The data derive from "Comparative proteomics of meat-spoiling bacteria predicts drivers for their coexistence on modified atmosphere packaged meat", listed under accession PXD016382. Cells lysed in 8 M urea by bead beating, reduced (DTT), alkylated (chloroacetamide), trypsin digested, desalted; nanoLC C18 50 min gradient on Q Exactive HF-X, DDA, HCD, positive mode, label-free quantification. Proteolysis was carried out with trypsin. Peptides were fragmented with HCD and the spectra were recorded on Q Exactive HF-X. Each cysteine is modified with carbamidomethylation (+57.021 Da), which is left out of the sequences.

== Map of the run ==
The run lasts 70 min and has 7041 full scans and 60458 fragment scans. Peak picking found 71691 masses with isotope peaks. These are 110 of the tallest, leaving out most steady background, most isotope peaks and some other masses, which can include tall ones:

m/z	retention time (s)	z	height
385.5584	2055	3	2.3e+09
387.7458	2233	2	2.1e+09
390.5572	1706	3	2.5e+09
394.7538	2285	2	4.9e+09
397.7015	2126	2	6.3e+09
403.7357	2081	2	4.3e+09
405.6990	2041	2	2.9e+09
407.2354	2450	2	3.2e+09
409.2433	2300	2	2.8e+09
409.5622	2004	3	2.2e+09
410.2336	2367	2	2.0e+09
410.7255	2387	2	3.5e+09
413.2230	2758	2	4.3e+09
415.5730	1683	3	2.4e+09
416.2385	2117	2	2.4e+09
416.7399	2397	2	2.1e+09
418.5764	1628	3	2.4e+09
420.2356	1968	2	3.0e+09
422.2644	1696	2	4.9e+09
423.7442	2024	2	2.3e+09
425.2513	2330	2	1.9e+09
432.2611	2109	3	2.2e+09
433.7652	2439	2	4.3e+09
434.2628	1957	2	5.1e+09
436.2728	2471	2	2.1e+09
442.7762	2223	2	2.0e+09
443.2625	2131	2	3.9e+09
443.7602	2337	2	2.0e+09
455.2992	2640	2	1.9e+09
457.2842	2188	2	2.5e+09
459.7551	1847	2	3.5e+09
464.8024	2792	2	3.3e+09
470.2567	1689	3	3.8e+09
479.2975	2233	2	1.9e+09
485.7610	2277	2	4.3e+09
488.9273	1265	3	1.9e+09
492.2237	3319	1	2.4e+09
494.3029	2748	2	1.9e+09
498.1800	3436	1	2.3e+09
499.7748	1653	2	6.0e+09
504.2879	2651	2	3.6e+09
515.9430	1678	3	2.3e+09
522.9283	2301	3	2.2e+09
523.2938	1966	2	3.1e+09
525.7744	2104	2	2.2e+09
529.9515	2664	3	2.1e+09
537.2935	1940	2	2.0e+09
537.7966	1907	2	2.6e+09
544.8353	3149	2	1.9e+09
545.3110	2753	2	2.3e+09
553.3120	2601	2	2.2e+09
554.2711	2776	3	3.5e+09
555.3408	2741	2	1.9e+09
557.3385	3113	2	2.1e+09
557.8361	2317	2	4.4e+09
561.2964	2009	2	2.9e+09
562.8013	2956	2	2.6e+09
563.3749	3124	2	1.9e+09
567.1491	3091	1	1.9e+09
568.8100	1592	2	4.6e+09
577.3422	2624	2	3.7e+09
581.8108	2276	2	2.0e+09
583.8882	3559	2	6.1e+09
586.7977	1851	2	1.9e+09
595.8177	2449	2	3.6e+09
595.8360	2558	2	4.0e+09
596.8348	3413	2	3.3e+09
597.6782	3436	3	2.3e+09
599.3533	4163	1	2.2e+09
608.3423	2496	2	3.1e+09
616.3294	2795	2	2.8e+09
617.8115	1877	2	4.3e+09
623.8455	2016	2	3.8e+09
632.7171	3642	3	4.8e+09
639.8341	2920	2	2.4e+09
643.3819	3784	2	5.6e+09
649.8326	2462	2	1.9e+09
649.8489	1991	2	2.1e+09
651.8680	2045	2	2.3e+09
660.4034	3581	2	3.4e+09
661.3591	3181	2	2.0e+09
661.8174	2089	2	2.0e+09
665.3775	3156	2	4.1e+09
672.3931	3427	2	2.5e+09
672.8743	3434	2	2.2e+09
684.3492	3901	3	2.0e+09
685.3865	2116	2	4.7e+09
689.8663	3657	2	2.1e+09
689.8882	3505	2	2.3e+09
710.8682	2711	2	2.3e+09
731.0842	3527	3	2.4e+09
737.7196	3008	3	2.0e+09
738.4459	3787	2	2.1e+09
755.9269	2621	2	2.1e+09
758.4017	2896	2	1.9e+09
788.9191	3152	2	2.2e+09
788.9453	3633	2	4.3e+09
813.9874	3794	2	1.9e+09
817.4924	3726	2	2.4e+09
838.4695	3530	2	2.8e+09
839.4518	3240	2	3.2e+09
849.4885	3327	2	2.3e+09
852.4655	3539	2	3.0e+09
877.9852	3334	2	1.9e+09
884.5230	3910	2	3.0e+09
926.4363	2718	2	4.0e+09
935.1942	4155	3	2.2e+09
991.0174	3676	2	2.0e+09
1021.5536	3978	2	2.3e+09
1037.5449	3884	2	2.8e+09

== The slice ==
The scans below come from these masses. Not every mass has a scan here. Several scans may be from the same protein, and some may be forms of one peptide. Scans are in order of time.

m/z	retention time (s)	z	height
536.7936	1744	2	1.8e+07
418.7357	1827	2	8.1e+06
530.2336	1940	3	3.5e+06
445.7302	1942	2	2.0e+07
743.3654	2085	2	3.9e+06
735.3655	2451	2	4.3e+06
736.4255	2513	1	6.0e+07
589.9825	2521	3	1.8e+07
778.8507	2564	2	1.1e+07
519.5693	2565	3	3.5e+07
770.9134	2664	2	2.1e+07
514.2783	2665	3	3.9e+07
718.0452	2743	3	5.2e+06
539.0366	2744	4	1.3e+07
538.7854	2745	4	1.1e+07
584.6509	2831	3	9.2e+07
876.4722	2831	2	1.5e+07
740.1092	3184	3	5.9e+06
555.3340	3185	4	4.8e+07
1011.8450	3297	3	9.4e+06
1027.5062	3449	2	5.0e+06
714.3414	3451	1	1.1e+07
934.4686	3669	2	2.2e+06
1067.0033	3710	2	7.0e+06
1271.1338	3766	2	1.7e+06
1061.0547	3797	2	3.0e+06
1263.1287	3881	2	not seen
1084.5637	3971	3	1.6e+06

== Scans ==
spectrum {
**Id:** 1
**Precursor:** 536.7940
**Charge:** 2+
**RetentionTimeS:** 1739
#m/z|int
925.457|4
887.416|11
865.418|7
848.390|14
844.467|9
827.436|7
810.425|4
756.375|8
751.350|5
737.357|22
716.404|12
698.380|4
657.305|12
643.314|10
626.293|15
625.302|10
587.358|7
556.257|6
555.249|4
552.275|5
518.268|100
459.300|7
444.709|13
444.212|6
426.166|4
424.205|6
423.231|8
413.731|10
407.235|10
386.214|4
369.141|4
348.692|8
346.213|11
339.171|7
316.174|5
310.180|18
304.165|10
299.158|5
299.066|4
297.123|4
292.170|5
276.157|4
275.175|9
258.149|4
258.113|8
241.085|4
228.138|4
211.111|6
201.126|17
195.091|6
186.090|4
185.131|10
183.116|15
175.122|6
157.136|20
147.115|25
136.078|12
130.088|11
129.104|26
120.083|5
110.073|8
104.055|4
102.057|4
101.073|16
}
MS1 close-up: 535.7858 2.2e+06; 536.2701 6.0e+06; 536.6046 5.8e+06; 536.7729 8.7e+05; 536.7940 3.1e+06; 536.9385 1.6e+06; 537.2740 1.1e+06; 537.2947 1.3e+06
Best hit: EVQEQLAGAK [0.99]
From: Peptide chain release factor 1 (prfA, A0A1D2KDG6)
Ions assigned: 129.104 -> y(1)-H2O | 147.115 -> y(1) | 201.126 -> a(2) | 101.073 -> immonium Q | 716.404 -> y(7) | 346.213 -> y(4) | 130.088 -> y(1)-NH3 | 413.731 -> y(8)-H2O++ | 844.467 -> y(8) | 275.175 -> y(3) | 339.171 -> b(3)-H2O | 827.436 -> y(8)-NH3 | 587.358 -> y(6) | 459.300 -> y(5) | 211.111 -> b(2)-H2O | 258.149 -> y(3)-NH3 | 102.057 -> a(1)

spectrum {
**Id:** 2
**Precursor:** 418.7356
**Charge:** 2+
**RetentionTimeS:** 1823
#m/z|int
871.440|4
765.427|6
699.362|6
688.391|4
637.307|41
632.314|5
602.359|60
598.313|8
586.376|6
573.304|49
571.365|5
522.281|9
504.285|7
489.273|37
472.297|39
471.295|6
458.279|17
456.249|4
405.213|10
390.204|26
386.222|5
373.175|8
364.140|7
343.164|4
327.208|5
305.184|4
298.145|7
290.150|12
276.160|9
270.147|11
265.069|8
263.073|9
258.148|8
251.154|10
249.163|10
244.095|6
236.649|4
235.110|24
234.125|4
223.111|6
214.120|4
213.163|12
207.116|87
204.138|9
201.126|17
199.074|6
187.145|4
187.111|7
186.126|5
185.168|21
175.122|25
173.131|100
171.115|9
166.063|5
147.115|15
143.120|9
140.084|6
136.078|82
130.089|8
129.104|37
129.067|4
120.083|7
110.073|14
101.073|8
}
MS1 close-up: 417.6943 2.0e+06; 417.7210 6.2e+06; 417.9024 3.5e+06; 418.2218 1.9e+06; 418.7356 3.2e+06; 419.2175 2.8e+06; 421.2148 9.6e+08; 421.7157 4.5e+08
Best hit: AYIVNEK [0.99]
From: Serine/threonine phosphatase stp (prpC, A0A1D2L429)
Ions assigned: 207.116 -> a(2) | 136.078 -> immonium Y | 602.359 -> y(5) | 489.273 -> y(4) | 129.104 -> y(1)-H2O | 390.204 -> y(3) | 235.110 -> b(2) | 147.115 -> y(1) | 276.160 -> y(2) | 258.148 -> y(2)-H2O | 130.089 -> y(1)-NH3 | 373.175 -> y(3)-NH3 | 765.427 -> y(6) | 327.208 -> internal-IVN | 343.164 -> internal-VNE | 456.249 -> internal-IVNE

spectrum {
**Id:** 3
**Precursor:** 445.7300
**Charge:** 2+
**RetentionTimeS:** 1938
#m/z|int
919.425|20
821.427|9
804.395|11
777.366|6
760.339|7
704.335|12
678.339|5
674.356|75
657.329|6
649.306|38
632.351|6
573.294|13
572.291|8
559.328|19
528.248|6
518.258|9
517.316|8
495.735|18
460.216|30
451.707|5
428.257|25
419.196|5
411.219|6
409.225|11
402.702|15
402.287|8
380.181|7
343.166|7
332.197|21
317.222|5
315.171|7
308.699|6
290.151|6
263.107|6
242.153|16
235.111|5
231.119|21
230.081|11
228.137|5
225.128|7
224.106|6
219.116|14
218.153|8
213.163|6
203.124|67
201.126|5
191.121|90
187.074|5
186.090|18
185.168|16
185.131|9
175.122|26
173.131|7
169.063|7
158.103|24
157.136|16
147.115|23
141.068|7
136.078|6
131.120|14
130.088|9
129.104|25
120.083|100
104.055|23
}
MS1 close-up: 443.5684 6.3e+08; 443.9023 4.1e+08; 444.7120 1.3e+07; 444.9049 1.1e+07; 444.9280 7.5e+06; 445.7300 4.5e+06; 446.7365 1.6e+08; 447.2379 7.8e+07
Best hit: LQMVEDR [0.90]
From: Peptide chain release factor 1 (prfA, A0A1D2KDG6)
Ions assigned: 649.306 -> y(5) | 175.122 -> y(1) | 104.055 -> immonium M | 242.153 -> b(2) | 760.339 -> y(6)-NH3 | 225.128 -> b(2)-NH3 | 380.181 -> y(6)-H2O++ | 777.366 -> y(6) | 290.151 -> y(2) | 419.196 -> y(3)

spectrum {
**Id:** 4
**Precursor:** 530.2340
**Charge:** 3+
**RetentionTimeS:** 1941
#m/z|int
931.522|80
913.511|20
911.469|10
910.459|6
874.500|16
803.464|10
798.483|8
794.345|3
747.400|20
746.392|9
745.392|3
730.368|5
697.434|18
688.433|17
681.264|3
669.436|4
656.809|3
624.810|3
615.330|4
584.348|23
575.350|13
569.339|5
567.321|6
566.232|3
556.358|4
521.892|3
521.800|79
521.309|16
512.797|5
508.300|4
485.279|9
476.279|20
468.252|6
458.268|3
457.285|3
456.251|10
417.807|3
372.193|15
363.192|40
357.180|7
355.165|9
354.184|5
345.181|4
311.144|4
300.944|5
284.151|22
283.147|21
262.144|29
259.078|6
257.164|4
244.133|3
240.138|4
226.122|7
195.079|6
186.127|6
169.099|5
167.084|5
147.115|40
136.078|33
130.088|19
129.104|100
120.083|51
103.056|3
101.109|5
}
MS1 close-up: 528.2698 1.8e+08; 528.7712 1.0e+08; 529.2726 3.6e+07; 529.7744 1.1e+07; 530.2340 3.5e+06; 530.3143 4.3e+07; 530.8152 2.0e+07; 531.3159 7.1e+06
Best hit: EM(ox)FNEKLDDEM(ox)R [0.90]
From: Peptide chain release factor 1 (prfA, A0A1D2KDG6)
Ions assigned: 120.083 -> immonium F | 259.078 -> b(2)-H2O | 681.264 -> y(5) | 566.232 -> y(4) | 794.345 -> y(6)

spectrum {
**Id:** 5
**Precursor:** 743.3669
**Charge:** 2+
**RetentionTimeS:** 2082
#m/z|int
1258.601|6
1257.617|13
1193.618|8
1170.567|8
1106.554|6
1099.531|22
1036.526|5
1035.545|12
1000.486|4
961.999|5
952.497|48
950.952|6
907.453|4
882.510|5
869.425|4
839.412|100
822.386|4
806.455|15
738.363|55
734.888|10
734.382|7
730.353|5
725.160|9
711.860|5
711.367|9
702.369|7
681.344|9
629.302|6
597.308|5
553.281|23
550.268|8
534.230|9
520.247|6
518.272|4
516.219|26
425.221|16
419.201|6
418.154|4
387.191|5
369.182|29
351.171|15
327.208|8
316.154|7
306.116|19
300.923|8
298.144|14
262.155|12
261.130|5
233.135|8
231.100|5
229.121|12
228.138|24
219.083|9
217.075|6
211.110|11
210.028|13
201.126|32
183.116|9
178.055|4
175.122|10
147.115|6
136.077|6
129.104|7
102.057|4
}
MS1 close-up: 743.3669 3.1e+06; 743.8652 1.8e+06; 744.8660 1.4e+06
Best hit: EVSAM(ox)ITGQGAYSR [0.99]
From: Peptide chain release factor 1 (prfA, A0A1D2KDG6)
Ions assigned: 839.412 -> y(8) | 738.363 -> y(7) | 952.497 -> y(9) | 201.126 -> a(2) | 369.182 -> b(4)-H2O | 516.219 -> b(5)-H2O | 553.281 -> y(5) | 1099.531 -> y(10) | 306.116 -> internal-SAM(ox) | 425.221 -> y(3) | 298.144 -> b(3)-H2O | 1257.617 -> y(12) | 262.155 -> y(2) | 229.121 -> b(2) | 211.110 -> b(2)-H2O | 175.122 -> y(1) | 681.344 -> y(6) | 534.230 -> b(5) | 711.367 -> prec-CH4SO++ | 219.083 -> internal-AM(ox) | 233.135 -> internal-M(ox)I-CO | 1170.567 -> y(11) | 550.268 -> y(10)++ | 316.154 -> b(3) | 419.201 -> internal-SAM(ox)I | 629.302 -> y(12)++ | 136.077 -> immonium Y | 261.130 -> internal-M(ox)I | 597.308 -> y(12)-CH4SO++ | 730.353 -> b(7)-H2O | 387.191 -> b(4) | 102.057 -> a(1) | 822.386 -> y(8)-NH3 | 518.272 -> y(10)-CH4SO++

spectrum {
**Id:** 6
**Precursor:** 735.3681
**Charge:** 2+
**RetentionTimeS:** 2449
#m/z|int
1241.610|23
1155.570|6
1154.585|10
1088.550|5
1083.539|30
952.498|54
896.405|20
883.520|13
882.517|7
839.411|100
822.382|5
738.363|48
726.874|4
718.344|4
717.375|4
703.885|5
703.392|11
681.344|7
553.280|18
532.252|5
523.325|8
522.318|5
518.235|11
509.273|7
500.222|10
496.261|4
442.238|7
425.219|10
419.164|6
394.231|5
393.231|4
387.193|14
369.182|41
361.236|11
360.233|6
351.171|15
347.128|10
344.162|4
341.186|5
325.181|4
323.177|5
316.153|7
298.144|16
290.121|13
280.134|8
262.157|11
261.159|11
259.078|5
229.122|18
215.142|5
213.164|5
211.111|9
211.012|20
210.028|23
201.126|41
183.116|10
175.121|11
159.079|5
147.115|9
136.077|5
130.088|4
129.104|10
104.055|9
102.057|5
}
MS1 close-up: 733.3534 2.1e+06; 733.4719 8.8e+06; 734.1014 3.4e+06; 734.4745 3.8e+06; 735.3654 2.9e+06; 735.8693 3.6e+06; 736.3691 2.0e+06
Compared with scan 5, this peptide measures about 16.00 Da lighter. Shared peaks include scan 5's y(1), y(2), y(3), y(5), y(6), y(7), y(8) and y(9). Moved by the same mass: scan 5's b(5) to 518.235, y(10) to 1083.539, y(11) to 1154.585, y(12) to 1241.610.
Best hit: EVSAMITGQGAYSR [0.99]
From: Peptide chain release factor 1 (prfA, A0A1D2KDG6)
Ions assigned: 839.411 -> y(8) | 952.498 -> y(9) | 738.363 -> y(7) | 201.126 -> a(2) | 369.182 -> b(4)-H2O | 1083.539 -> y(10) | 1241.610 -> y(12) | 553.280 -> y(5) | 229.122 -> b(2) | 298.144 -> b(3)-H2O | 387.193 -> b(4) | 290.121 -> internal-SAM | 175.121 -> y(1) | 518.235 -> b(5) | 262.157 -> y(2) | 1154.585 -> y(11) | 425.219 -> y(3) | 500.222 -> b(5)-H2O | 211.111 -> b(2)-H2O | 104.055 -> immonium M | 681.344 -> y(6) | 316.153 -> b(3) | 136.077 -> immonium Y | 215.142 -> internal-IT | 822.382 -> y(8)-NH3 | 102.057 -> a(1) | 159.079 -> internal-SA | 496.261 -> y(4) | 344.162 -> internal-TGQG

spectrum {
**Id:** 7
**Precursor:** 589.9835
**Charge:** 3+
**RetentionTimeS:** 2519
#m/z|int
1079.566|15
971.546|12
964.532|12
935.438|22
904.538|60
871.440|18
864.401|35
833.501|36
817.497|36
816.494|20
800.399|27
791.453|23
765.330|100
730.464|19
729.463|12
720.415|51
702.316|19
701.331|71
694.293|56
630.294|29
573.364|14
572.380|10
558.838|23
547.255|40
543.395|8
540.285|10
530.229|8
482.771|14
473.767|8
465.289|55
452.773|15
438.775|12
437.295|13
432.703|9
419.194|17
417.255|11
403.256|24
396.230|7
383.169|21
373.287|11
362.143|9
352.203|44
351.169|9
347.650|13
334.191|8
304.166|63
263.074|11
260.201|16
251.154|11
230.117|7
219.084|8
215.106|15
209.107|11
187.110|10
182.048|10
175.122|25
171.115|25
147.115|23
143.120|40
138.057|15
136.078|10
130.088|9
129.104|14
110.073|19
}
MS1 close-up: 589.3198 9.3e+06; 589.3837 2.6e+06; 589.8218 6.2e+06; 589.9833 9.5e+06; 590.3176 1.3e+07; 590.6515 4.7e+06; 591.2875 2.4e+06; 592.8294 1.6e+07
Best hit: LTHLPTGIAVAM(ox)QDER [0.99]
From: Peptide chain release factor 1 (prfA, A0A1D2KDG6)
Ions assigned: 765.330 -> y(6) | 701.331 -> y(6)-CH4SO | 304.166 -> y(2) | 904.538 -> b(9) | 694.293 -> y(5) | 465.289 -> b(4) | 720.415 -> b(7) | 352.203 -> b(3) | 143.120 -> internal-GI-CO | 547.255 -> y(4) | 833.501 -> b(8) | 864.401 -> y(7) | 630.294 -> y(5)-CH4SO | 800.399 -> y(7)-CH4SO | 171.115 -> internal-GI | 175.122 -> y(1) | 935.438 -> y(8) | 383.169 -> y(6)++ | 110.073 -> immonium H | 871.440 -> y(8)-CH4SO | 419.194 -> y(3) | 452.773 -> b(9)++ | 437.295 -> a(4) | 347.650 -> y(5)++ | 417.255 -> b(8)++ | 251.154 -> internal-HL | 432.703 -> y(7)++ | 351.169 -> y(6)-CH4SO++ | 334.191 -> b(3)-H2O | 530.229 -> y(4)-NH3 | 219.084 -> internal-AM(ox)
Another precursor seems to contribute: VDM(ox)SGEGIILK/2 at m/z 589.32, with 147.115 -> y(1) | 215.106 -> b(2) | 260.201 -> y(2) | 362.143 -> b(3) | 373.287 -> y(3) | 543.395 -> y(5) | 729.463 -> y(7) | 816.494 -> y(8)

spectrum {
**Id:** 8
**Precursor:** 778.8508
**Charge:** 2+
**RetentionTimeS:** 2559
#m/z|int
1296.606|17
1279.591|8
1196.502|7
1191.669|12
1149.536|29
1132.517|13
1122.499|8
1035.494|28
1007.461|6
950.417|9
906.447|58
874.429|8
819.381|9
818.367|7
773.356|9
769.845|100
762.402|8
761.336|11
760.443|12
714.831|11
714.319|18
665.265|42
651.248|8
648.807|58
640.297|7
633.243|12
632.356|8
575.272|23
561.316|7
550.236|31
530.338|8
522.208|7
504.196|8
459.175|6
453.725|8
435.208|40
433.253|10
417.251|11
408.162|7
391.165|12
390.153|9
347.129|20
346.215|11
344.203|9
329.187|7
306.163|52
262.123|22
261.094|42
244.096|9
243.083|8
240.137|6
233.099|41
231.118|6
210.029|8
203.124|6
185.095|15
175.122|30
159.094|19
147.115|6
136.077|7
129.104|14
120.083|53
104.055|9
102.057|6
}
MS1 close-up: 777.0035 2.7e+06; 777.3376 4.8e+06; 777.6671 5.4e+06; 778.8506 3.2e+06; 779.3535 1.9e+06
Best hit: EMFNEKLDDEMR [0.99]
From: Peptide chain release factor 1 (prfA, A0A1D2KDG6)
Ions assigned: 769.845 -> prec-H2O++ | 648.807 -> y(10)++ | 906.447 -> y(7) | 120.083 -> immonium F | 306.163 -> y(2) | 665.265 -> y(5) | 261.094 -> b(2) | 233.099 -> a(2) | 435.208 -> y(3) | 550.236 -> y(4) | 175.122 -> y(1) | 1149.536 -> y(9) | 1035.494 -> y(8) | 575.272 -> y(9)++ | 262.123 -> internal-FN | 1296.606 -> y(10) | 1132.517 -> y(9)-NH3 | 633.243 -> b(5)-H2O | 391.165 -> internal-FNE | 761.336 -> b(6)-H2O | 390.153 -> b(3)-H2O | 244.096 -> internal-NE | 104.055 -> immonium M | 1122.499 -> b(9) | 243.083 -> b(2)-H2O | 651.248 -> b(5) | 504.196 -> b(4)-H2O | 453.725 -> y(7)++ | 874.429 -> b(7)-H2O | 640.297 -> y(10)-NH3++ | 408.162 -> b(3) | 522.208 -> b(4) | 102.057 -> a(1) | 1007.461 -> b(8)

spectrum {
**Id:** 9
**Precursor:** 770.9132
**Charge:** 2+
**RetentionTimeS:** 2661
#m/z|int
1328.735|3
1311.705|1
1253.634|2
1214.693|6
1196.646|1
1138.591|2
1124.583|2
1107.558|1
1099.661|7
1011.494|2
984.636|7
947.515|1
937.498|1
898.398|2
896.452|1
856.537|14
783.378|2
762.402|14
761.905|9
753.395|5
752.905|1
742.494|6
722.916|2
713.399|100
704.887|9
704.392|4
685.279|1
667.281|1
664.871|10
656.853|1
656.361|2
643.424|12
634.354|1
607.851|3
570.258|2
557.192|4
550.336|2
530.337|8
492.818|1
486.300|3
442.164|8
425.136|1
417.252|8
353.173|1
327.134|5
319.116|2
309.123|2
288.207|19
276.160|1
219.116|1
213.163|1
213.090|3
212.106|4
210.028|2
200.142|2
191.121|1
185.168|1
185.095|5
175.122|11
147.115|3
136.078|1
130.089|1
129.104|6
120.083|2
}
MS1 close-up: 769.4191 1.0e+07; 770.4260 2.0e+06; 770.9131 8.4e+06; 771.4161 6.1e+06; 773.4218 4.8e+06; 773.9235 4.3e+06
Best hit: DPNDDKNVIIEIR [0.99]
From: Peptide chain release factor 1 (prfA, A0A1D2KDG6)
Ions assigned: 713.399 -> y(12)++ | 288.207 -> y(2) | 856.537 -> y(7) | 762.402 -> prec-NH3++ | 643.424 -> y(5) | 175.122 -> y(1) | 664.871 -> y(11)++ | 761.905 -> prec-H2O++ | 704.887 -> y(12)-NH3++ | 530.337 -> y(4) | 442.164 -> b(4) | 417.252 -> y(3) | 1099.661 -> y(9) | 984.636 -> y(8) | 742.494 -> y(6) | 1214.693 -> y(10) | 327.134 -> b(3) | 185.095 -> a(2) | 557.192 -> b(5) | 212.106 -> internal-PN | 704.392 -> y(12)-H2O++ | 213.090 -> b(2) | 607.851 -> y(10)++ | 1328.735 -> y(11) | 570.258 -> internal-PNDDK | 898.398 -> b(8) | 656.361 -> y(11)-NH3++ | 1124.583 -> b(10) | 1011.494 -> b(9) | 550.336 -> y(9)++ | 309.123 -> b(3)-H2O | 1107.558 -> b(10)-NH3 | 425.136 -> b(4)-NH3 | 492.818 -> y(8)++ | 213.163 -> internal-VI | 667.281 -> b(6)-H2O | 1311.705 -> y(11)-NH3 | 185.168 -> internal-VI-CO

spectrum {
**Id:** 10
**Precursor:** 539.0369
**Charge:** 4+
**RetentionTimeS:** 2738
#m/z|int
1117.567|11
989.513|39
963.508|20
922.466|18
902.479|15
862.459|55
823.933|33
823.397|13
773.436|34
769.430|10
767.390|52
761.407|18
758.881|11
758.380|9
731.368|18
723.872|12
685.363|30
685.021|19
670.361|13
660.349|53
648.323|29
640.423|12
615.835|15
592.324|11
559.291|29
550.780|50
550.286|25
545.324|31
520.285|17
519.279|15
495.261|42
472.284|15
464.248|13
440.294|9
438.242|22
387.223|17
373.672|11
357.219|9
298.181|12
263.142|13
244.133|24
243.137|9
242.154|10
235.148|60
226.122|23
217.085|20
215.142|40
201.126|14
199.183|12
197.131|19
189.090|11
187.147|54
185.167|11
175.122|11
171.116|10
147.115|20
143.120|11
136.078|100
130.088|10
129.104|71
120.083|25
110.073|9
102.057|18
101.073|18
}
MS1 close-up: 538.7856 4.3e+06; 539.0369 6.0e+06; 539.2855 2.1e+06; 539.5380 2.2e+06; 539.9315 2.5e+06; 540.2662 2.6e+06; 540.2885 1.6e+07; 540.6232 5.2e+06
Best hit: VYDKISSEIQSEIDQNRK with an M+1 precursor [0.99]
From: Peptide chain release factor 1 (prfA, A0A1D2KDG6)
Ions assigned: 136.078 -> immonium Y | 129.104 -> y(1)-H2O | 235.148 -> a(2) | 660.349 -> y(5) | 767.390 -> y(13)++ | 550.780 -> y(9)-NH3++ | 495.261 -> y(8)++ | 215.142 -> internal-EI-CO | 989.513 -> y(8) | 773.436 -> y(6) | 823.933 -> y(14)++ | 545.324 -> y(4) | 559.291 -> y(9)++ | 550.286 -> y(9)-H2O++ | 244.133 -> internal-DK | 147.115 -> y(1) | 217.085 -> internal-SE | 685.021 -> y(17)+++ | 922.466 -> b(8) | 101.073 -> immonium Q | 102.057 -> immonium E | 387.223 -> y(6)++ | 520.285 -> internal-YDKI | 615.835 -> y(10)++ | 902.479 -> y(7) | 201.126 -> internal-IS | 263.142 -> b(2) | 723.872 -> y(12)++ | 1117.567 -> y(9) | 758.881 -> y(13)-NH3++ | 592.324 -> y(15)+++ | 189.090 -> internal-SE-CO | 242.154 -> internal-IQ | 130.088 -> y(1)-NH3 | 243.137 -> internal-EI | 758.380 -> y(13)-H2O++ | 357.219 -> internal-DKI

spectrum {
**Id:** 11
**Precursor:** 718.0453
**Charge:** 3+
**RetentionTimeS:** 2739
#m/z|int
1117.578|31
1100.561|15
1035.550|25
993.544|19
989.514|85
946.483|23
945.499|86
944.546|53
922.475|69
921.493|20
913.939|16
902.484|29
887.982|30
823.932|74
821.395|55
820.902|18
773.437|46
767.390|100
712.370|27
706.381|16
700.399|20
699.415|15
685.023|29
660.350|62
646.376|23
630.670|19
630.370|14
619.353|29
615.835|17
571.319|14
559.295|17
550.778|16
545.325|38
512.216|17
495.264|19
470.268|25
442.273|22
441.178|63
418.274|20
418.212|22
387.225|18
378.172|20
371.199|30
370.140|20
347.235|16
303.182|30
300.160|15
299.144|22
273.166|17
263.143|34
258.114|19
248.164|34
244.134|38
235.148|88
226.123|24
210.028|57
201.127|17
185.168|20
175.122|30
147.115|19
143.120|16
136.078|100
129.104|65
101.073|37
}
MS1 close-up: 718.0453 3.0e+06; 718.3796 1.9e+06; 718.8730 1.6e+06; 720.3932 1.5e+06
Best hit: VYDKISSEIQSEIDQNRK [0.99]
From: Peptide chain release factor 1 (prfA, A0A1D2KDG6)
Ions assigned: 136.078 -> immonium Y | 767.390 -> y(13)++ | 235.148 -> a(2) | 945.499 -> y(16)++ | 989.514 -> y(8) | 823.932 -> y(14)++ | 922.475 -> b(8) | 129.104 -> y(1)-H2O | 660.350 -> y(5) | 773.437 -> y(6) | 545.325 -> y(4) | 244.134 -> internal-DK | 101.073 -> immonium Q | 263.143 -> b(2) | 1117.578 -> y(9) | 371.199 -> internal-EIQ | 887.982 -> y(15)++ | 902.484 -> y(7) | 685.023 -> y(17)+++ | 619.353 -> b(5) | 712.370 -> prec-NH3+++ | 1035.550 -> b(9) | 378.172 -> b(3) | 495.264 -> y(8)++ | 630.670 -> y(16)+++ | 147.115 -> y(1) | 387.225 -> y(6)++ | 273.166 -> y(4)++ | 615.835 -> y(10)++ | 559.295 -> y(9)++ | 201.127 -> internal-IS | 550.778 -> y(9)-NH3++ | 706.381 -> b(6) | 1100.561 -> y(9)-NH3

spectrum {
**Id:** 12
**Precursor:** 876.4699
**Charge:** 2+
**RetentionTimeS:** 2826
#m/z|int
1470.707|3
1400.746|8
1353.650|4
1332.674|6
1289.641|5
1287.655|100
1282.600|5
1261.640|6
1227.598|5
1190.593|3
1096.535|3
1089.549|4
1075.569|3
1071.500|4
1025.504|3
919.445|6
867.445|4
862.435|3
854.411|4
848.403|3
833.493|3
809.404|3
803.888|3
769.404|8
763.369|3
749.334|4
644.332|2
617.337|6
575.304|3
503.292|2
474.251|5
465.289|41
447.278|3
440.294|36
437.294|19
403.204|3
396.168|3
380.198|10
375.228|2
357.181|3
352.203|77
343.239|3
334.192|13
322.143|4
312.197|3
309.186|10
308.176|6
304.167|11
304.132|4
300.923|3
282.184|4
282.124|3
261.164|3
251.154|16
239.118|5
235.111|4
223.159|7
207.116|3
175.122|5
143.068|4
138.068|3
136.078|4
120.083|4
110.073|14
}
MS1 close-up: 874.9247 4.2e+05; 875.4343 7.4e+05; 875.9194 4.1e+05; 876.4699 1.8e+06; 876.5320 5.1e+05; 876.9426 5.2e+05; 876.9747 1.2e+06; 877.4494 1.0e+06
Compared with scan 7, this peptide measures about 16.00 Da lighter. Recurring here: scan 7's b(3), b(4), b(8), y(1) and y(2). Shifted by that mass: scan 7's y(6) to 749.334, y(7) to 848.403, y(8) to 919.445.
Best hit: LTHLPTGIAVAMQDER [0.99]
From: Peptide chain release factor 1 (prfA, A0A1D2KDG6)
Ions assigned: 1287.655 -> y(12) | 352.203 -> b(3) | 465.289 -> b(4) | 437.294 -> a(4) | 251.154 -> internal-HL | 110.073 -> immonium H | 334.192 -> b(3)-H2O | 304.167 -> y(2) | 1400.746 -> y(13) | 769.404 -> y(14)++ | 223.159 -> internal-HL-CO | 919.445 -> y(8) | 175.122 -> y(1) | 239.118 -> internal-TH | 749.334 -> y(6) | 1089.549 -> y(10) | 1190.593 -> y(11) | 447.278 -> b(4)-H2O | 848.403 -> y(7) | 833.493 -> b(8) | 312.197 -> internal-LPT | 644.332 -> y(12)++
Another precursor seems to contribute: YASVAGENMNYIPPVK/2 at m/z 876.95, with 235.111 -> b(2) | 322.143 -> b(3) | 343.239 -> y(3) | 440.294 -> y(4) | 1075.569 -> y(9) | 1261.640 -> y(11) | 1332.674 -> y(12)

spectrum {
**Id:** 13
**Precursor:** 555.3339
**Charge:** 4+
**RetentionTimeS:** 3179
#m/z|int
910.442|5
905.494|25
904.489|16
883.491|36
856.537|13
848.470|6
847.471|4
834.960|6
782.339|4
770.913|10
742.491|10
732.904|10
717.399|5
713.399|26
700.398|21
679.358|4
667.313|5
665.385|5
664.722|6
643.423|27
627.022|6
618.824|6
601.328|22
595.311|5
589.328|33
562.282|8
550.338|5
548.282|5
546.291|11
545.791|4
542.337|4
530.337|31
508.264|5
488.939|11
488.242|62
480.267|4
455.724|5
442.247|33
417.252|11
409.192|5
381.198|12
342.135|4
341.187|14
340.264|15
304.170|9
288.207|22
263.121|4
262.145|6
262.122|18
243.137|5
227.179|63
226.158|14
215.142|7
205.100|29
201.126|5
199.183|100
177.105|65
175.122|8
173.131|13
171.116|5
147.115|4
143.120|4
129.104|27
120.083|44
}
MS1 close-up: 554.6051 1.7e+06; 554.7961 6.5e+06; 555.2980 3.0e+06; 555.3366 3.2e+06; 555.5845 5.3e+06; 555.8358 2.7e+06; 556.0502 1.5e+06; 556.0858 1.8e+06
Compared with scan 9, the neutral mass is about 677.49 Da heavier. The peaks in common include that scan's y(2), y(3), y(4), y(5), y(6), y(7), y(9)++ and y(12)++.
Best hit: ILLLPKDPNDDKNVIIEIR [0.99]
From: Peptide chain release factor 1 (prfA, A0A1D2KDG6)
Ions assigned: 199.183 -> a(2) | 227.179 -> b(2) | 883.491 -> y(15)++ | 589.328 -> y(15)+++ | 530.337 -> y(4) | 643.423 -> y(5) | 713.399 -> y(12)++ | 288.207 -> y(2) | 340.264 -> b(3) | 226.158 -> internal-PK | 341.187 -> internal-PKD | 856.537 -> y(7) | 417.252 -> y(3) | 742.491 -> y(6) | 770.913 -> y(13)++ | 175.122 -> y(1) | 215.142 -> internal-IE-CO | 834.960 -> y(14)++ | 627.022 -> y(16)+++ | 664.722 -> y(17)+++ | 667.313 -> internal-PKDPND | 243.137 -> internal-IE | 550.338 -> y(9)++
Another precursor seems to contribute: GFGFVIPEDK/2 at m/z 554.80, with 147.115 -> y(1) | 205.100 -> b(2) | 262.122 -> b(3) | 262.145 -> y(2) | 409.192 -> b(4) | 488.242 -> y(4) | 508.264 -> b(5) | 601.328 -> y(5) | 700.398 -> y(6) | 847.471 -> y(7) | 904.489 -> y(8)

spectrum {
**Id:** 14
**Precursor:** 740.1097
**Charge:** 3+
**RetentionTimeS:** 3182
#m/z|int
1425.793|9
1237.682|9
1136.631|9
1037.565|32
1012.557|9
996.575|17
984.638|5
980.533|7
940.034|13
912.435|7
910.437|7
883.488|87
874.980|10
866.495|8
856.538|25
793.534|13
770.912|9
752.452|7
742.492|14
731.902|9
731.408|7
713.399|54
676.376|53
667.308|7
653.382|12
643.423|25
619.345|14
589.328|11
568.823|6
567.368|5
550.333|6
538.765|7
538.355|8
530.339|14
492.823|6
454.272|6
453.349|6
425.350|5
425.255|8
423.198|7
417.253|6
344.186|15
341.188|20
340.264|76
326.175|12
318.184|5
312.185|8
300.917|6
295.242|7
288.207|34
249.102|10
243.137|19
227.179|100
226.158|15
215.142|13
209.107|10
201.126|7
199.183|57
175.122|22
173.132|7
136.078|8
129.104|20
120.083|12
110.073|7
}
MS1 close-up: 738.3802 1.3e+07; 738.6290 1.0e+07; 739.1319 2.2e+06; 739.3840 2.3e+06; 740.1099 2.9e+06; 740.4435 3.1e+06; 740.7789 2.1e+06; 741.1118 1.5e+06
The same neutral mass as scan 13, in a different charge state and at about the same time. The peaks in common include that scan's y(4), y(5), y(6), y(7), y(9)++, y(12)++, y(13)++ and y(15)++.
Best hit: ILLLPKDPNDDKNVIIEIR [0.99]
From: Peptide chain release factor 1 (prfA, A0A1D2KDG6)
Ions assigned: 227.179 -> b(2) | 883.488 -> y(15)++ | 340.264 -> b(3) | 199.183 -> a(2) | 713.399 -> y(12)++ | 288.207 -> y(2) | 856.538 -> y(7) | 643.423 -> y(5) | 175.122 -> y(1) | 341.188 -> internal-PKD | 243.137 -> internal-IE | 996.575 -> y(17)++ | 226.158 -> internal-PK | 530.339 -> y(4) | 742.492 -> y(6) | 793.534 -> b(7) | 215.142 -> internal-IE-CO | 940.034 -> y(16)++ | 874.980 -> y(15)-NH3++ | 1425.793 -> y(12) | 770.912 -> y(13)++ | 417.253 -> y(3) | 453.349 -> b(4) | 550.333 -> y(9)++ | 454.272 -> internal-LPKD | 492.823 -> y(8)++ | 984.638 -> y(8)

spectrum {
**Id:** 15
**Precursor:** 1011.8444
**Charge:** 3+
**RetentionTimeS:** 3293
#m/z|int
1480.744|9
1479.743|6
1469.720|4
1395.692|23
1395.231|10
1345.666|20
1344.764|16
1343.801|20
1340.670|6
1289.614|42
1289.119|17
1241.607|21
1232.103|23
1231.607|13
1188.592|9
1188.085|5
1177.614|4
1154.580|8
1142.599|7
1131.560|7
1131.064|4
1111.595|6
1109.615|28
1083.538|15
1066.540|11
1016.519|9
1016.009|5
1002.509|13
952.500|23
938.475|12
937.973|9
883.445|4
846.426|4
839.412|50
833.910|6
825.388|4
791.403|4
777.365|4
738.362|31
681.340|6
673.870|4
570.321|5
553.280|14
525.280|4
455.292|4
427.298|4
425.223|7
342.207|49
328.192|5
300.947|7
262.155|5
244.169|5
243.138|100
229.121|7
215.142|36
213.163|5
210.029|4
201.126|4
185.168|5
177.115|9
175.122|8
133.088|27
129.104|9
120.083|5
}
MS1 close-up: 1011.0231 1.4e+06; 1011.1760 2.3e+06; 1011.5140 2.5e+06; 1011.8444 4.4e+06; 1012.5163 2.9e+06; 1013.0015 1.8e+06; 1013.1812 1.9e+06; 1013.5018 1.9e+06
Best hit: IEVLDSNETGVGGYKEVSAMITGQGAYSR with an M+2 precursor [0.99]
From: Peptide chain release factor 1 (prfA, A0A1D2KDG6)
Ions assigned: 243.138 -> b(2) | 839.412 -> y(8) | 342.207 -> b(3) | 1289.614 -> y(25)++ 13C | 215.142 -> a(2) | 738.362 -> y(7) | 1232.103 -> y(24)++ 13C | 952.500 -> y(9) | 1241.607 -> y(12) | 1345.666 -> y(26)++ | 1289.119 -> y(25)++ | 1083.538 -> y(10) | 553.280 -> y(5) | 1231.607 -> y(24)++ | 938.475 -> y(18)++ 13C | 1066.540 -> y(21)++ | 937.973 -> y(18)++ | 1016.519 -> y(20)++ 13C | 1188.592 -> y(23)++ 13C | 175.122 -> y(1) | 1154.580 -> y(11) | 1131.560 -> y(22)++ 13C | 425.223 -> y(3) | 229.121 -> internal-EV | 1340.670 -> y(13) | 681.340 -> y(6) | 328.192 -> internal-VLD | 570.321 -> b(5) | 1016.009 -> y(20)++ | 213.163 -> internal-VL | 185.168 -> internal-VL-CO | 262.155 -> y(2) | 1188.085 -> y(23)++ | 455.292 -> b(4) | 201.126 -> internal-EV-CO | 1469.720 -> y(14) | 427.298 -> a(4) | 846.426 -> b(16)++ | 1131.064 -> y(22)++

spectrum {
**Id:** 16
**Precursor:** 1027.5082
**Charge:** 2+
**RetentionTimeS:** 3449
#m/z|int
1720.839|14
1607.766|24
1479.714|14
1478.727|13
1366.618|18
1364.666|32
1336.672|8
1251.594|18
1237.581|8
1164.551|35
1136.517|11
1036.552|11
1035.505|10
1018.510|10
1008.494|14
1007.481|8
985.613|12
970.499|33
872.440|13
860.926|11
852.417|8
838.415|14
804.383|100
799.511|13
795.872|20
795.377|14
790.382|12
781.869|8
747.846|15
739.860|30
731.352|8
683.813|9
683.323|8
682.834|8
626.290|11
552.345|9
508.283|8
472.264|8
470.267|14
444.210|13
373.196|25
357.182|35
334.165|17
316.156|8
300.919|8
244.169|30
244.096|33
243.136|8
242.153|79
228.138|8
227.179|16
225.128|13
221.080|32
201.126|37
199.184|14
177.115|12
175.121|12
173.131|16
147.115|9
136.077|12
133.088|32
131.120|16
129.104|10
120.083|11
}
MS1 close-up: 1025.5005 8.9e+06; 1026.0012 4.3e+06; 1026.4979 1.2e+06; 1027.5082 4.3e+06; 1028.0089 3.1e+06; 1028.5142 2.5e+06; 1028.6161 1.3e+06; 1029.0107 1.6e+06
Best hit: LQMVEDRYESLNELLSD [0.99]
From: Peptide chain release factor 1 (prfA, A0A1D2KDG6)
Ions assigned: 804.383 -> b(13)++ | 242.153 -> b(2) | 201.126 -> internal-SL | 1164.551 -> b(9) | 357.182 -> internal-LNE | 244.096 -> internal-NE | 221.080 -> y(2) | 1364.666 -> b(11) | 739.860 -> b(12)++ | 373.196 -> b(3) | 1607.766 -> b(13) | 795.872 -> b(13)-NH3++ | 1251.594 -> b(10) | 334.165 -> y(3) | 173.131 -> internal-SL-CO | 227.179 -> internal-LL | 199.184 -> internal-LL-CO | 470.267 -> internal-LNEL | 795.377 -> b(13)-H2O++ | 1720.839 -> b(14) | 225.128 -> b(2)-NH3 | 872.440 -> b(7) | 136.077 -> immonium Y | 860.926 -> b(14)++ | 626.290 -> b(10)++ | 1035.505 -> b(8) | 852.417 -> b(14)-NH3++ | 472.264 -> b(4) | 228.138 -> internal-LN | 1336.672 -> a(11) | 731.352 -> b(12)-NH3++ | 243.136 -> internal-EL | 316.156 -> y(3)-H2O | 682.834 -> b(11)++

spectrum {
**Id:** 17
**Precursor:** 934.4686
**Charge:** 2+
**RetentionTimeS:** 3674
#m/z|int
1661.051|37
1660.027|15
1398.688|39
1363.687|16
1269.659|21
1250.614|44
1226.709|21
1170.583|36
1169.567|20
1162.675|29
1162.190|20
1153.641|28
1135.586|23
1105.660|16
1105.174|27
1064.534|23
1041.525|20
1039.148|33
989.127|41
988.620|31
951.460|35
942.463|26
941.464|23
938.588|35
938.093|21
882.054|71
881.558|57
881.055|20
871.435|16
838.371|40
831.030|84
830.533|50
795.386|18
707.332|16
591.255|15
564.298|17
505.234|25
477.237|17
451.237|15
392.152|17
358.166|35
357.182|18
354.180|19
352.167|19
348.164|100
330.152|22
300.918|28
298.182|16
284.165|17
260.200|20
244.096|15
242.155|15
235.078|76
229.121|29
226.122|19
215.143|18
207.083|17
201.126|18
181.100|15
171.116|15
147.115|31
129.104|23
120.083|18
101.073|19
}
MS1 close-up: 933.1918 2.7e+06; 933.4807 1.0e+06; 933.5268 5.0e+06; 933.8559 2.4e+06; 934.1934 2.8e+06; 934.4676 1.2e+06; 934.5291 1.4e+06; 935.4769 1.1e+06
Best hit: IDEFIDALIMEDQTSK [0.99]
From: Peptide chain release factor 1 (prfA, A0A1D2KDG6)
Ions assigned: 1250.614 -> y(11) | 838.371 -> y(7) | 358.166 -> b(3) | 951.460 -> y(8) | 147.115 -> y(1) | 229.121 -> b(2) | 505.234 -> b(4) | 129.104 -> y(1)-H2O | 1135.586 -> y(10) | 101.073 -> immonium Q | 201.126 -> a(2) | 120.083 -> immonium F | 707.332 -> y(6) | 1363.687 -> y(12)

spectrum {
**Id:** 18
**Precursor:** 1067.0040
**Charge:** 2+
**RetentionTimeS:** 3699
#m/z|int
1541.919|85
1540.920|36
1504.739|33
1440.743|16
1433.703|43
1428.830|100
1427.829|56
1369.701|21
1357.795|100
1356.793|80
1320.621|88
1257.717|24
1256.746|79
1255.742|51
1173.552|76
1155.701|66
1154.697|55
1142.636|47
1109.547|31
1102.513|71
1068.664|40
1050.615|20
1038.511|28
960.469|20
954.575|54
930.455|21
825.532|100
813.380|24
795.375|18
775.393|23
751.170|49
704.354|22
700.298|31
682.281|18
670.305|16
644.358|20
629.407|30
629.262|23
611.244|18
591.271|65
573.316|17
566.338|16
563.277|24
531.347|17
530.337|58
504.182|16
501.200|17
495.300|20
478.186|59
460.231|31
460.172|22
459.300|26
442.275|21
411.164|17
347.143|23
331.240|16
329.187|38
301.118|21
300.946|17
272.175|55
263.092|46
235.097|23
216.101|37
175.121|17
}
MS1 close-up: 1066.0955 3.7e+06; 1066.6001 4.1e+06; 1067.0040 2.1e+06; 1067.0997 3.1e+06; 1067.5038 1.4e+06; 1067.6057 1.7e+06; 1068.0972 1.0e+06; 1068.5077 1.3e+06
Best hit: GAAGGDEAALFAGDLFNM(ox)YAR [0.90]
From: Peptide chain release factor 1 (prfA, A0A1D2KDG6)
Ions assigned: 1320.621 -> y(11) | 1173.552 -> y(10) | 1102.513 -> y(9) | 1433.703 -> y(12) | 1504.739 -> y(13) | 700.298 -> b(9) | 1109.547 -> y(10)-CH4SO | 1038.511 -> y(9)-CH4SO | 813.380 -> b(10) | 629.262 -> b(8) | 301.118 -> internal-AGGD | 1369.701 -> y(12)-CH4SO | 930.455 -> y(7) | 682.281 -> b(9)-H2O | 611.244 -> b(8)-H2O | 795.375 -> b(10)-H2O | 411.164 -> b(6)-H2O | 175.121 -> y(1) | 670.305 -> y(5) | 1440.743 -> y(13)-CH4SO
Another precursor seems to contribute: MMSQILATTSLEPVVAQAIK/2 at m/z 1066.10, with 263.092 -> b(2) | 331.240 -> y(3) | 459.300 -> y(4) | 478.186 -> b(4) | 530.337 -> y(5) | 591.271 -> b(5) | 629.407 -> y(6) | 704.354 -> b(6) | 775.393 -> b(7) | 825.532 -> y(8) | 954.575 -> y(9) | 1154.697 -> y(11) | 1255.742 -> y(12) | 1356.793 -> y(13) | 1427.829 -> y(14) | 1540.920 -> y(15)

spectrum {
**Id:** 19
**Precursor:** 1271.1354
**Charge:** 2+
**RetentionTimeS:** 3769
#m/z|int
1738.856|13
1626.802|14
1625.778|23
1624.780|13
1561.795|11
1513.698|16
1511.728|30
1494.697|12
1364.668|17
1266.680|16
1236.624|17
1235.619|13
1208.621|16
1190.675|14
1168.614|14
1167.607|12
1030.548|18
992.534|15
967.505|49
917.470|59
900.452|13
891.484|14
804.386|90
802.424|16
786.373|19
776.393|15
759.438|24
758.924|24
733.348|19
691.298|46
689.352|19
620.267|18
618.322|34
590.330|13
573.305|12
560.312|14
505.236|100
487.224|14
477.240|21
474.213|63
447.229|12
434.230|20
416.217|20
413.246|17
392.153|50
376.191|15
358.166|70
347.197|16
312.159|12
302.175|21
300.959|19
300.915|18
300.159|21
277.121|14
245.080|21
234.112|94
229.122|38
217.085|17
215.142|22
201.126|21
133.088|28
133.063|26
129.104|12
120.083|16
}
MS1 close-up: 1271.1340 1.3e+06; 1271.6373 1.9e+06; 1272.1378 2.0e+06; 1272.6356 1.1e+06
Relative to scan 17, this peptide measures about 673.33 Da heavier. Shared peaks include that scan's b(2), b(3) and b(4). Shifted by that mass: scan 17's y(7) to 1511.728 (y(13) here), y(8) to 1624.780 (y(14) here).
Best hit: IDEFIDALIM(ox)EDQTSKLESLTN [0.99]
From: Peptide chain release factor 1 (prfA, A0A1D2KDG6)
Ions assigned: 505.236 -> b(4) | 234.112 -> y(2) | 804.386 -> b(7) | 358.166 -> b(3) | 917.470 -> b(8) | 229.122 -> b(2) | 618.322 -> b(5) | 1511.728 -> y(13) | 133.063 -> y(1) | 1625.778 -> y(14) 13C | 215.142 -> internal-LT | 300.159 -> internal-IDA | 302.175 -> internal-SLT | 477.240 -> a(4) | 201.126 -> a(2) | 245.080 -> internal-DE | 434.230 -> y(4) | 416.217 -> y(4)-H2O | 786.373 -> b(7)-H2O | 733.348 -> b(6) | 1030.548 -> b(9) | 413.246 -> internal-IDAL | 1364.668 -> y(12) | 1236.624 -> y(11) 13C | 217.085 -> y(2)-NH3 | 347.197 -> y(3) | 120.083 -> immonium F | 376.191 -> internal-FID | 776.393 -> a(7) | 992.534 -> y(9) | 891.484 -> y(8) | 277.121 -> internal-EF | 487.224 -> b(4)-H2O | 1624.780 -> y(14) | 1235.619 -> y(11) | 447.229 -> internal-FIDA | 1494.697 -> y(13)-NH3

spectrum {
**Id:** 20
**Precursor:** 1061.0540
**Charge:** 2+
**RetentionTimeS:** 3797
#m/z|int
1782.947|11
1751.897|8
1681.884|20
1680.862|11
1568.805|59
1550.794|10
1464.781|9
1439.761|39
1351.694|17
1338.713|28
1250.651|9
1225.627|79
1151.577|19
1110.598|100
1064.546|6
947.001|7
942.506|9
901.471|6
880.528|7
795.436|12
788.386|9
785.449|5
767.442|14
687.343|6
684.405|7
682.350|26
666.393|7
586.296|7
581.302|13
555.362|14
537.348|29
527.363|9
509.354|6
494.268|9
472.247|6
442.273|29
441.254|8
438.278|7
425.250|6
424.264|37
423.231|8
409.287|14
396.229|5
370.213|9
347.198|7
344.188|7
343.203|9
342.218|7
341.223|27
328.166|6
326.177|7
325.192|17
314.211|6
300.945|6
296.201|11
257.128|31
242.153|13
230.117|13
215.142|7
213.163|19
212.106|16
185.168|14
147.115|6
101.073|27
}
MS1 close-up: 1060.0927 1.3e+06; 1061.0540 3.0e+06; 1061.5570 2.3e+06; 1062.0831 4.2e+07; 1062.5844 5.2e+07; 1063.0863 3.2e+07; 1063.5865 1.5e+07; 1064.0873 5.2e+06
Best hit: AGQIASELTVSYLTTYFEK [0.99]
From: Serine/threonine phosphatase stp (prpC, A0A1D2L429)
Ions assigned: 257.128 -> b(3) | 101.073 -> a(2) | 1151.577 -> y(9) | 1351.694 -> y(11) | 1680.862 -> y(14) | 1464.781 -> y(12) | 1250.651 -> y(10) | 788.386 -> y(6) | 370.213 -> b(4) | 441.254 -> b(5) | 1751.897 -> y(15) | 423.231 -> y(3) | 342.218 -> a(4) | 586.296 -> y(4) | 687.343 -> y(5) | 1064.546 -> y(8) | 901.471 -> y(7) | 147.115 -> y(1)

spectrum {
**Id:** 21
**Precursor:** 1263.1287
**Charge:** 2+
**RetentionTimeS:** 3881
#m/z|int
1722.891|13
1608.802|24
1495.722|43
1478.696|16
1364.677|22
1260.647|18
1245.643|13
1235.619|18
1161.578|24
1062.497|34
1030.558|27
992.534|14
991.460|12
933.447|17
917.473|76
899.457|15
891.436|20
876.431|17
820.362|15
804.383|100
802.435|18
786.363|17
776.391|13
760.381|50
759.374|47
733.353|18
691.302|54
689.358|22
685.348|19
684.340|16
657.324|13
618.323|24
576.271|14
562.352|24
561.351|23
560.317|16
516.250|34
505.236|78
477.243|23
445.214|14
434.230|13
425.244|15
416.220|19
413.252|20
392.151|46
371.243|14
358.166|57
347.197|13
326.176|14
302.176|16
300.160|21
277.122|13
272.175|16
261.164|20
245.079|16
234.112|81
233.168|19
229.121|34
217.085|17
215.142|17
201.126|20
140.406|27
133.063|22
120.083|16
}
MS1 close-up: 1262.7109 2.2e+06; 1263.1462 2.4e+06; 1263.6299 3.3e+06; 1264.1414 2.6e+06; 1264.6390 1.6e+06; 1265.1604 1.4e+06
Relative to scan 19, the neutral mass is about 16.01 Da lighter. The peaks in common include scan 19's b(9), y(1), y(2), y(3), y(4), y(9), y(11) and y(12). Shifted by that mass: scan 19's y(13) to 1495.722.
Best hit: IDEFIDALIMEDQTSKLESLTN [0.90]
From: Peptide chain release factor 1 (prfA, A0A1D2KDG6)
Ions assigned: 804.383 -> b(7) | 234.112 -> y(2) | 505.236 -> b(4) | 917.473 -> b(8) | 358.166 -> b(3) | 392.151 -> internal-DEF | 1495.722 -> y(13) | 229.121 -> b(2) | 1030.558 -> b(9) | 618.323 -> b(5) | 1608.802 -> y(14) | 477.243 -> a(4) | 133.063 -> y(1) | 1364.677 -> y(12) | 300.160 -> internal-IDA | 261.164 -> internal-FI | 201.126 -> a(2) | 416.220 -> y(4)-H2O | 233.168 -> internal-FI-CO | 733.353 -> b(6) | 1235.619 -> y(11) | 215.142 -> internal-LT | 217.085 -> y(2)-NH3 | 302.176 -> internal-SLT | 120.083 -> immonium F | 245.079 -> internal-DE | 1478.696 -> y(13)-NH3 | 899.457 -> b(8)-H2O | 992.534 -> y(9) | 434.230 -> y(4) | 776.391 -> a(7) | 277.122 -> internal-EF | 347.197 -> y(3)

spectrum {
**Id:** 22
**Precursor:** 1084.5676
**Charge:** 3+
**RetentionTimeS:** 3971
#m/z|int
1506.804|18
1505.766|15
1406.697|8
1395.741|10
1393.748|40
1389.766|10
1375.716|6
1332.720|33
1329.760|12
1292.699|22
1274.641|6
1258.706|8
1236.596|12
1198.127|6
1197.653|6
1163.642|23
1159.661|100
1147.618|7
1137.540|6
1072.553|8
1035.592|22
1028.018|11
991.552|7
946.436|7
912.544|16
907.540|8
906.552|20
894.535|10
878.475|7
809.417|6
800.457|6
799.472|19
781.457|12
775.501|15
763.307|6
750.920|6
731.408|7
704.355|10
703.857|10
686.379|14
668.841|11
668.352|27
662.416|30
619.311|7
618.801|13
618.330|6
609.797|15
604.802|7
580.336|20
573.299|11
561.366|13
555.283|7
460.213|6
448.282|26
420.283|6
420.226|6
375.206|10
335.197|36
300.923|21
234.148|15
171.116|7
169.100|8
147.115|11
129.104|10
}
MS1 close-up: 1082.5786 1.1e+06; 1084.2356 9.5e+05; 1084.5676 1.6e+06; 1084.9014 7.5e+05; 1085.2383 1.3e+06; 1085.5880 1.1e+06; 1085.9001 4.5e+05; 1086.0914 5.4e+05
Best hit: ESKDILLLCSDGLNDALTEQEMITLLTSK with an M+1 precursor [0.80]; alternatively ESKDILLLCSDGLN(deam)DALTEQEMITLLTSK [0.20]
The extra dalton could be deamidation or an isotope peak.
From: Serine/threonine phosphatase stp (prpC, A0A1D2L429)
Ions assigned, taking the likeliest candidate: 1393.748 -> y(12) | 335.197 -> y(3) | 662.416 -> y(6) | 668.352 -> b(6)-H2O | 448.282 -> y(4) | 1163.642 -> y(10) | 1035.592 -> y(9) | 1292.699 -> y(11) | 906.552 -> y(8) | 799.472 -> b(7) | 1506.804 -> y(13) | 912.544 -> b(8) | 234.148 -> y(2) | 775.501 -> y(7) | 686.379 -> b(6) | 561.366 -> y(5) | 781.457 -> b(7)-H2O | 147.115 -> y(1) | 573.299 -> b(5) | 894.535 -> b(8)-H2O | 129.104 -> y(1)-H2O | 555.283 -> b(5)-H2O | 171.116 -> internal-GL | 1375.716 -> y(12)-H2O | 1274.641 -> b(11) | 460.213 -> b(4)

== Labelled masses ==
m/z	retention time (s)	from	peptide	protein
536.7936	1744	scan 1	EVQEQLAGAK	prfA
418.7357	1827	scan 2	AYIVNEK	prpC
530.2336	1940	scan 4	EM(ox)FNEKLDDEM(ox)R	prfA
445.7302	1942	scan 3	LQMVEDR	prfA
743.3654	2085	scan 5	EVSAM(ox)ITGQGAYSR	prfA
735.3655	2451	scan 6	EVSAMITGQGAYSR	prfA
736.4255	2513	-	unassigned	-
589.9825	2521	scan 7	LTHLPTGIAVAM(ox)QDER	prfA
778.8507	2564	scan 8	EMFNEKLDDEMR	prfA
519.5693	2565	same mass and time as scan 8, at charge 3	EMFNEKLDDEMR	prfA
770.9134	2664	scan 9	DPNDDKNVIIEIR	prfA
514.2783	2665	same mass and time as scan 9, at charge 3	DPNDDKNVIIEIR	prfA
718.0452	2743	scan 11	VYDKISSEIQSEIDQNRK	prfA
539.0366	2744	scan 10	VYDKISSEIQSEIDQNRK with an M+1 precursor	prfA
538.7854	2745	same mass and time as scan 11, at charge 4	VYDKISSEIQSEIDQNRK	prfA
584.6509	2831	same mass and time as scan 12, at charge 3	LTHLPTGIAVAMQDER	prfA
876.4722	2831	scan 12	LTHLPTGIAVAMQDER	prfA
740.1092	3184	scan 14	ILLLPKDPNDDKNVIIEIR	prfA
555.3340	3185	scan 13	ILLLPKDPNDDKNVIIEIR	prfA
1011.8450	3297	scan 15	IEVLDSNETGVGGYKEVSAMITGQGAYSR with an M+2 precursor	prfA
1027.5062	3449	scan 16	LQMVEDRYESLNELLSD	prfA
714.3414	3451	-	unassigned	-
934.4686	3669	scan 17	IDEFIDALIMEDQTSK	prfA
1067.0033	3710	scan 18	GAAGGDEAALFAGDLFNM(ox)YAR	prfA
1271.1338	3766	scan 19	IDEFIDALIM(ox)EDQTSKLESLTN	prfA
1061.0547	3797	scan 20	AGQIASELTVSYLTTYFEK	prpC
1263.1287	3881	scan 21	IDEFIDALIMEDQTSKLESLTN	prfA
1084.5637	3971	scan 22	ESKDILLLCSDGLNDALTEQEMITLLTSK with an M+1 precursor (uncertain)	prpC

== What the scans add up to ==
- Scans 1, 3, 4, 5, 6, 7, 8, 9, 10, 11, 12, 13, 14, 15, 16, 17, 18, 19 and 21: 13 peptides of Peptide chain release factor 1 (prfA, A0A1D2KDG6). These scans cover residues 5-21, 53-74, 97-136, 145-173, 244-259, 276-293 and 335-356 of its 356 residues.
- Scans 2, 20 and 22: 3 peptides of Serine/threonine phosphatase stp (prpC, A0A1D2L429). These scans cover residues 43-61, 124-130 and 185-213 of its 250 residues.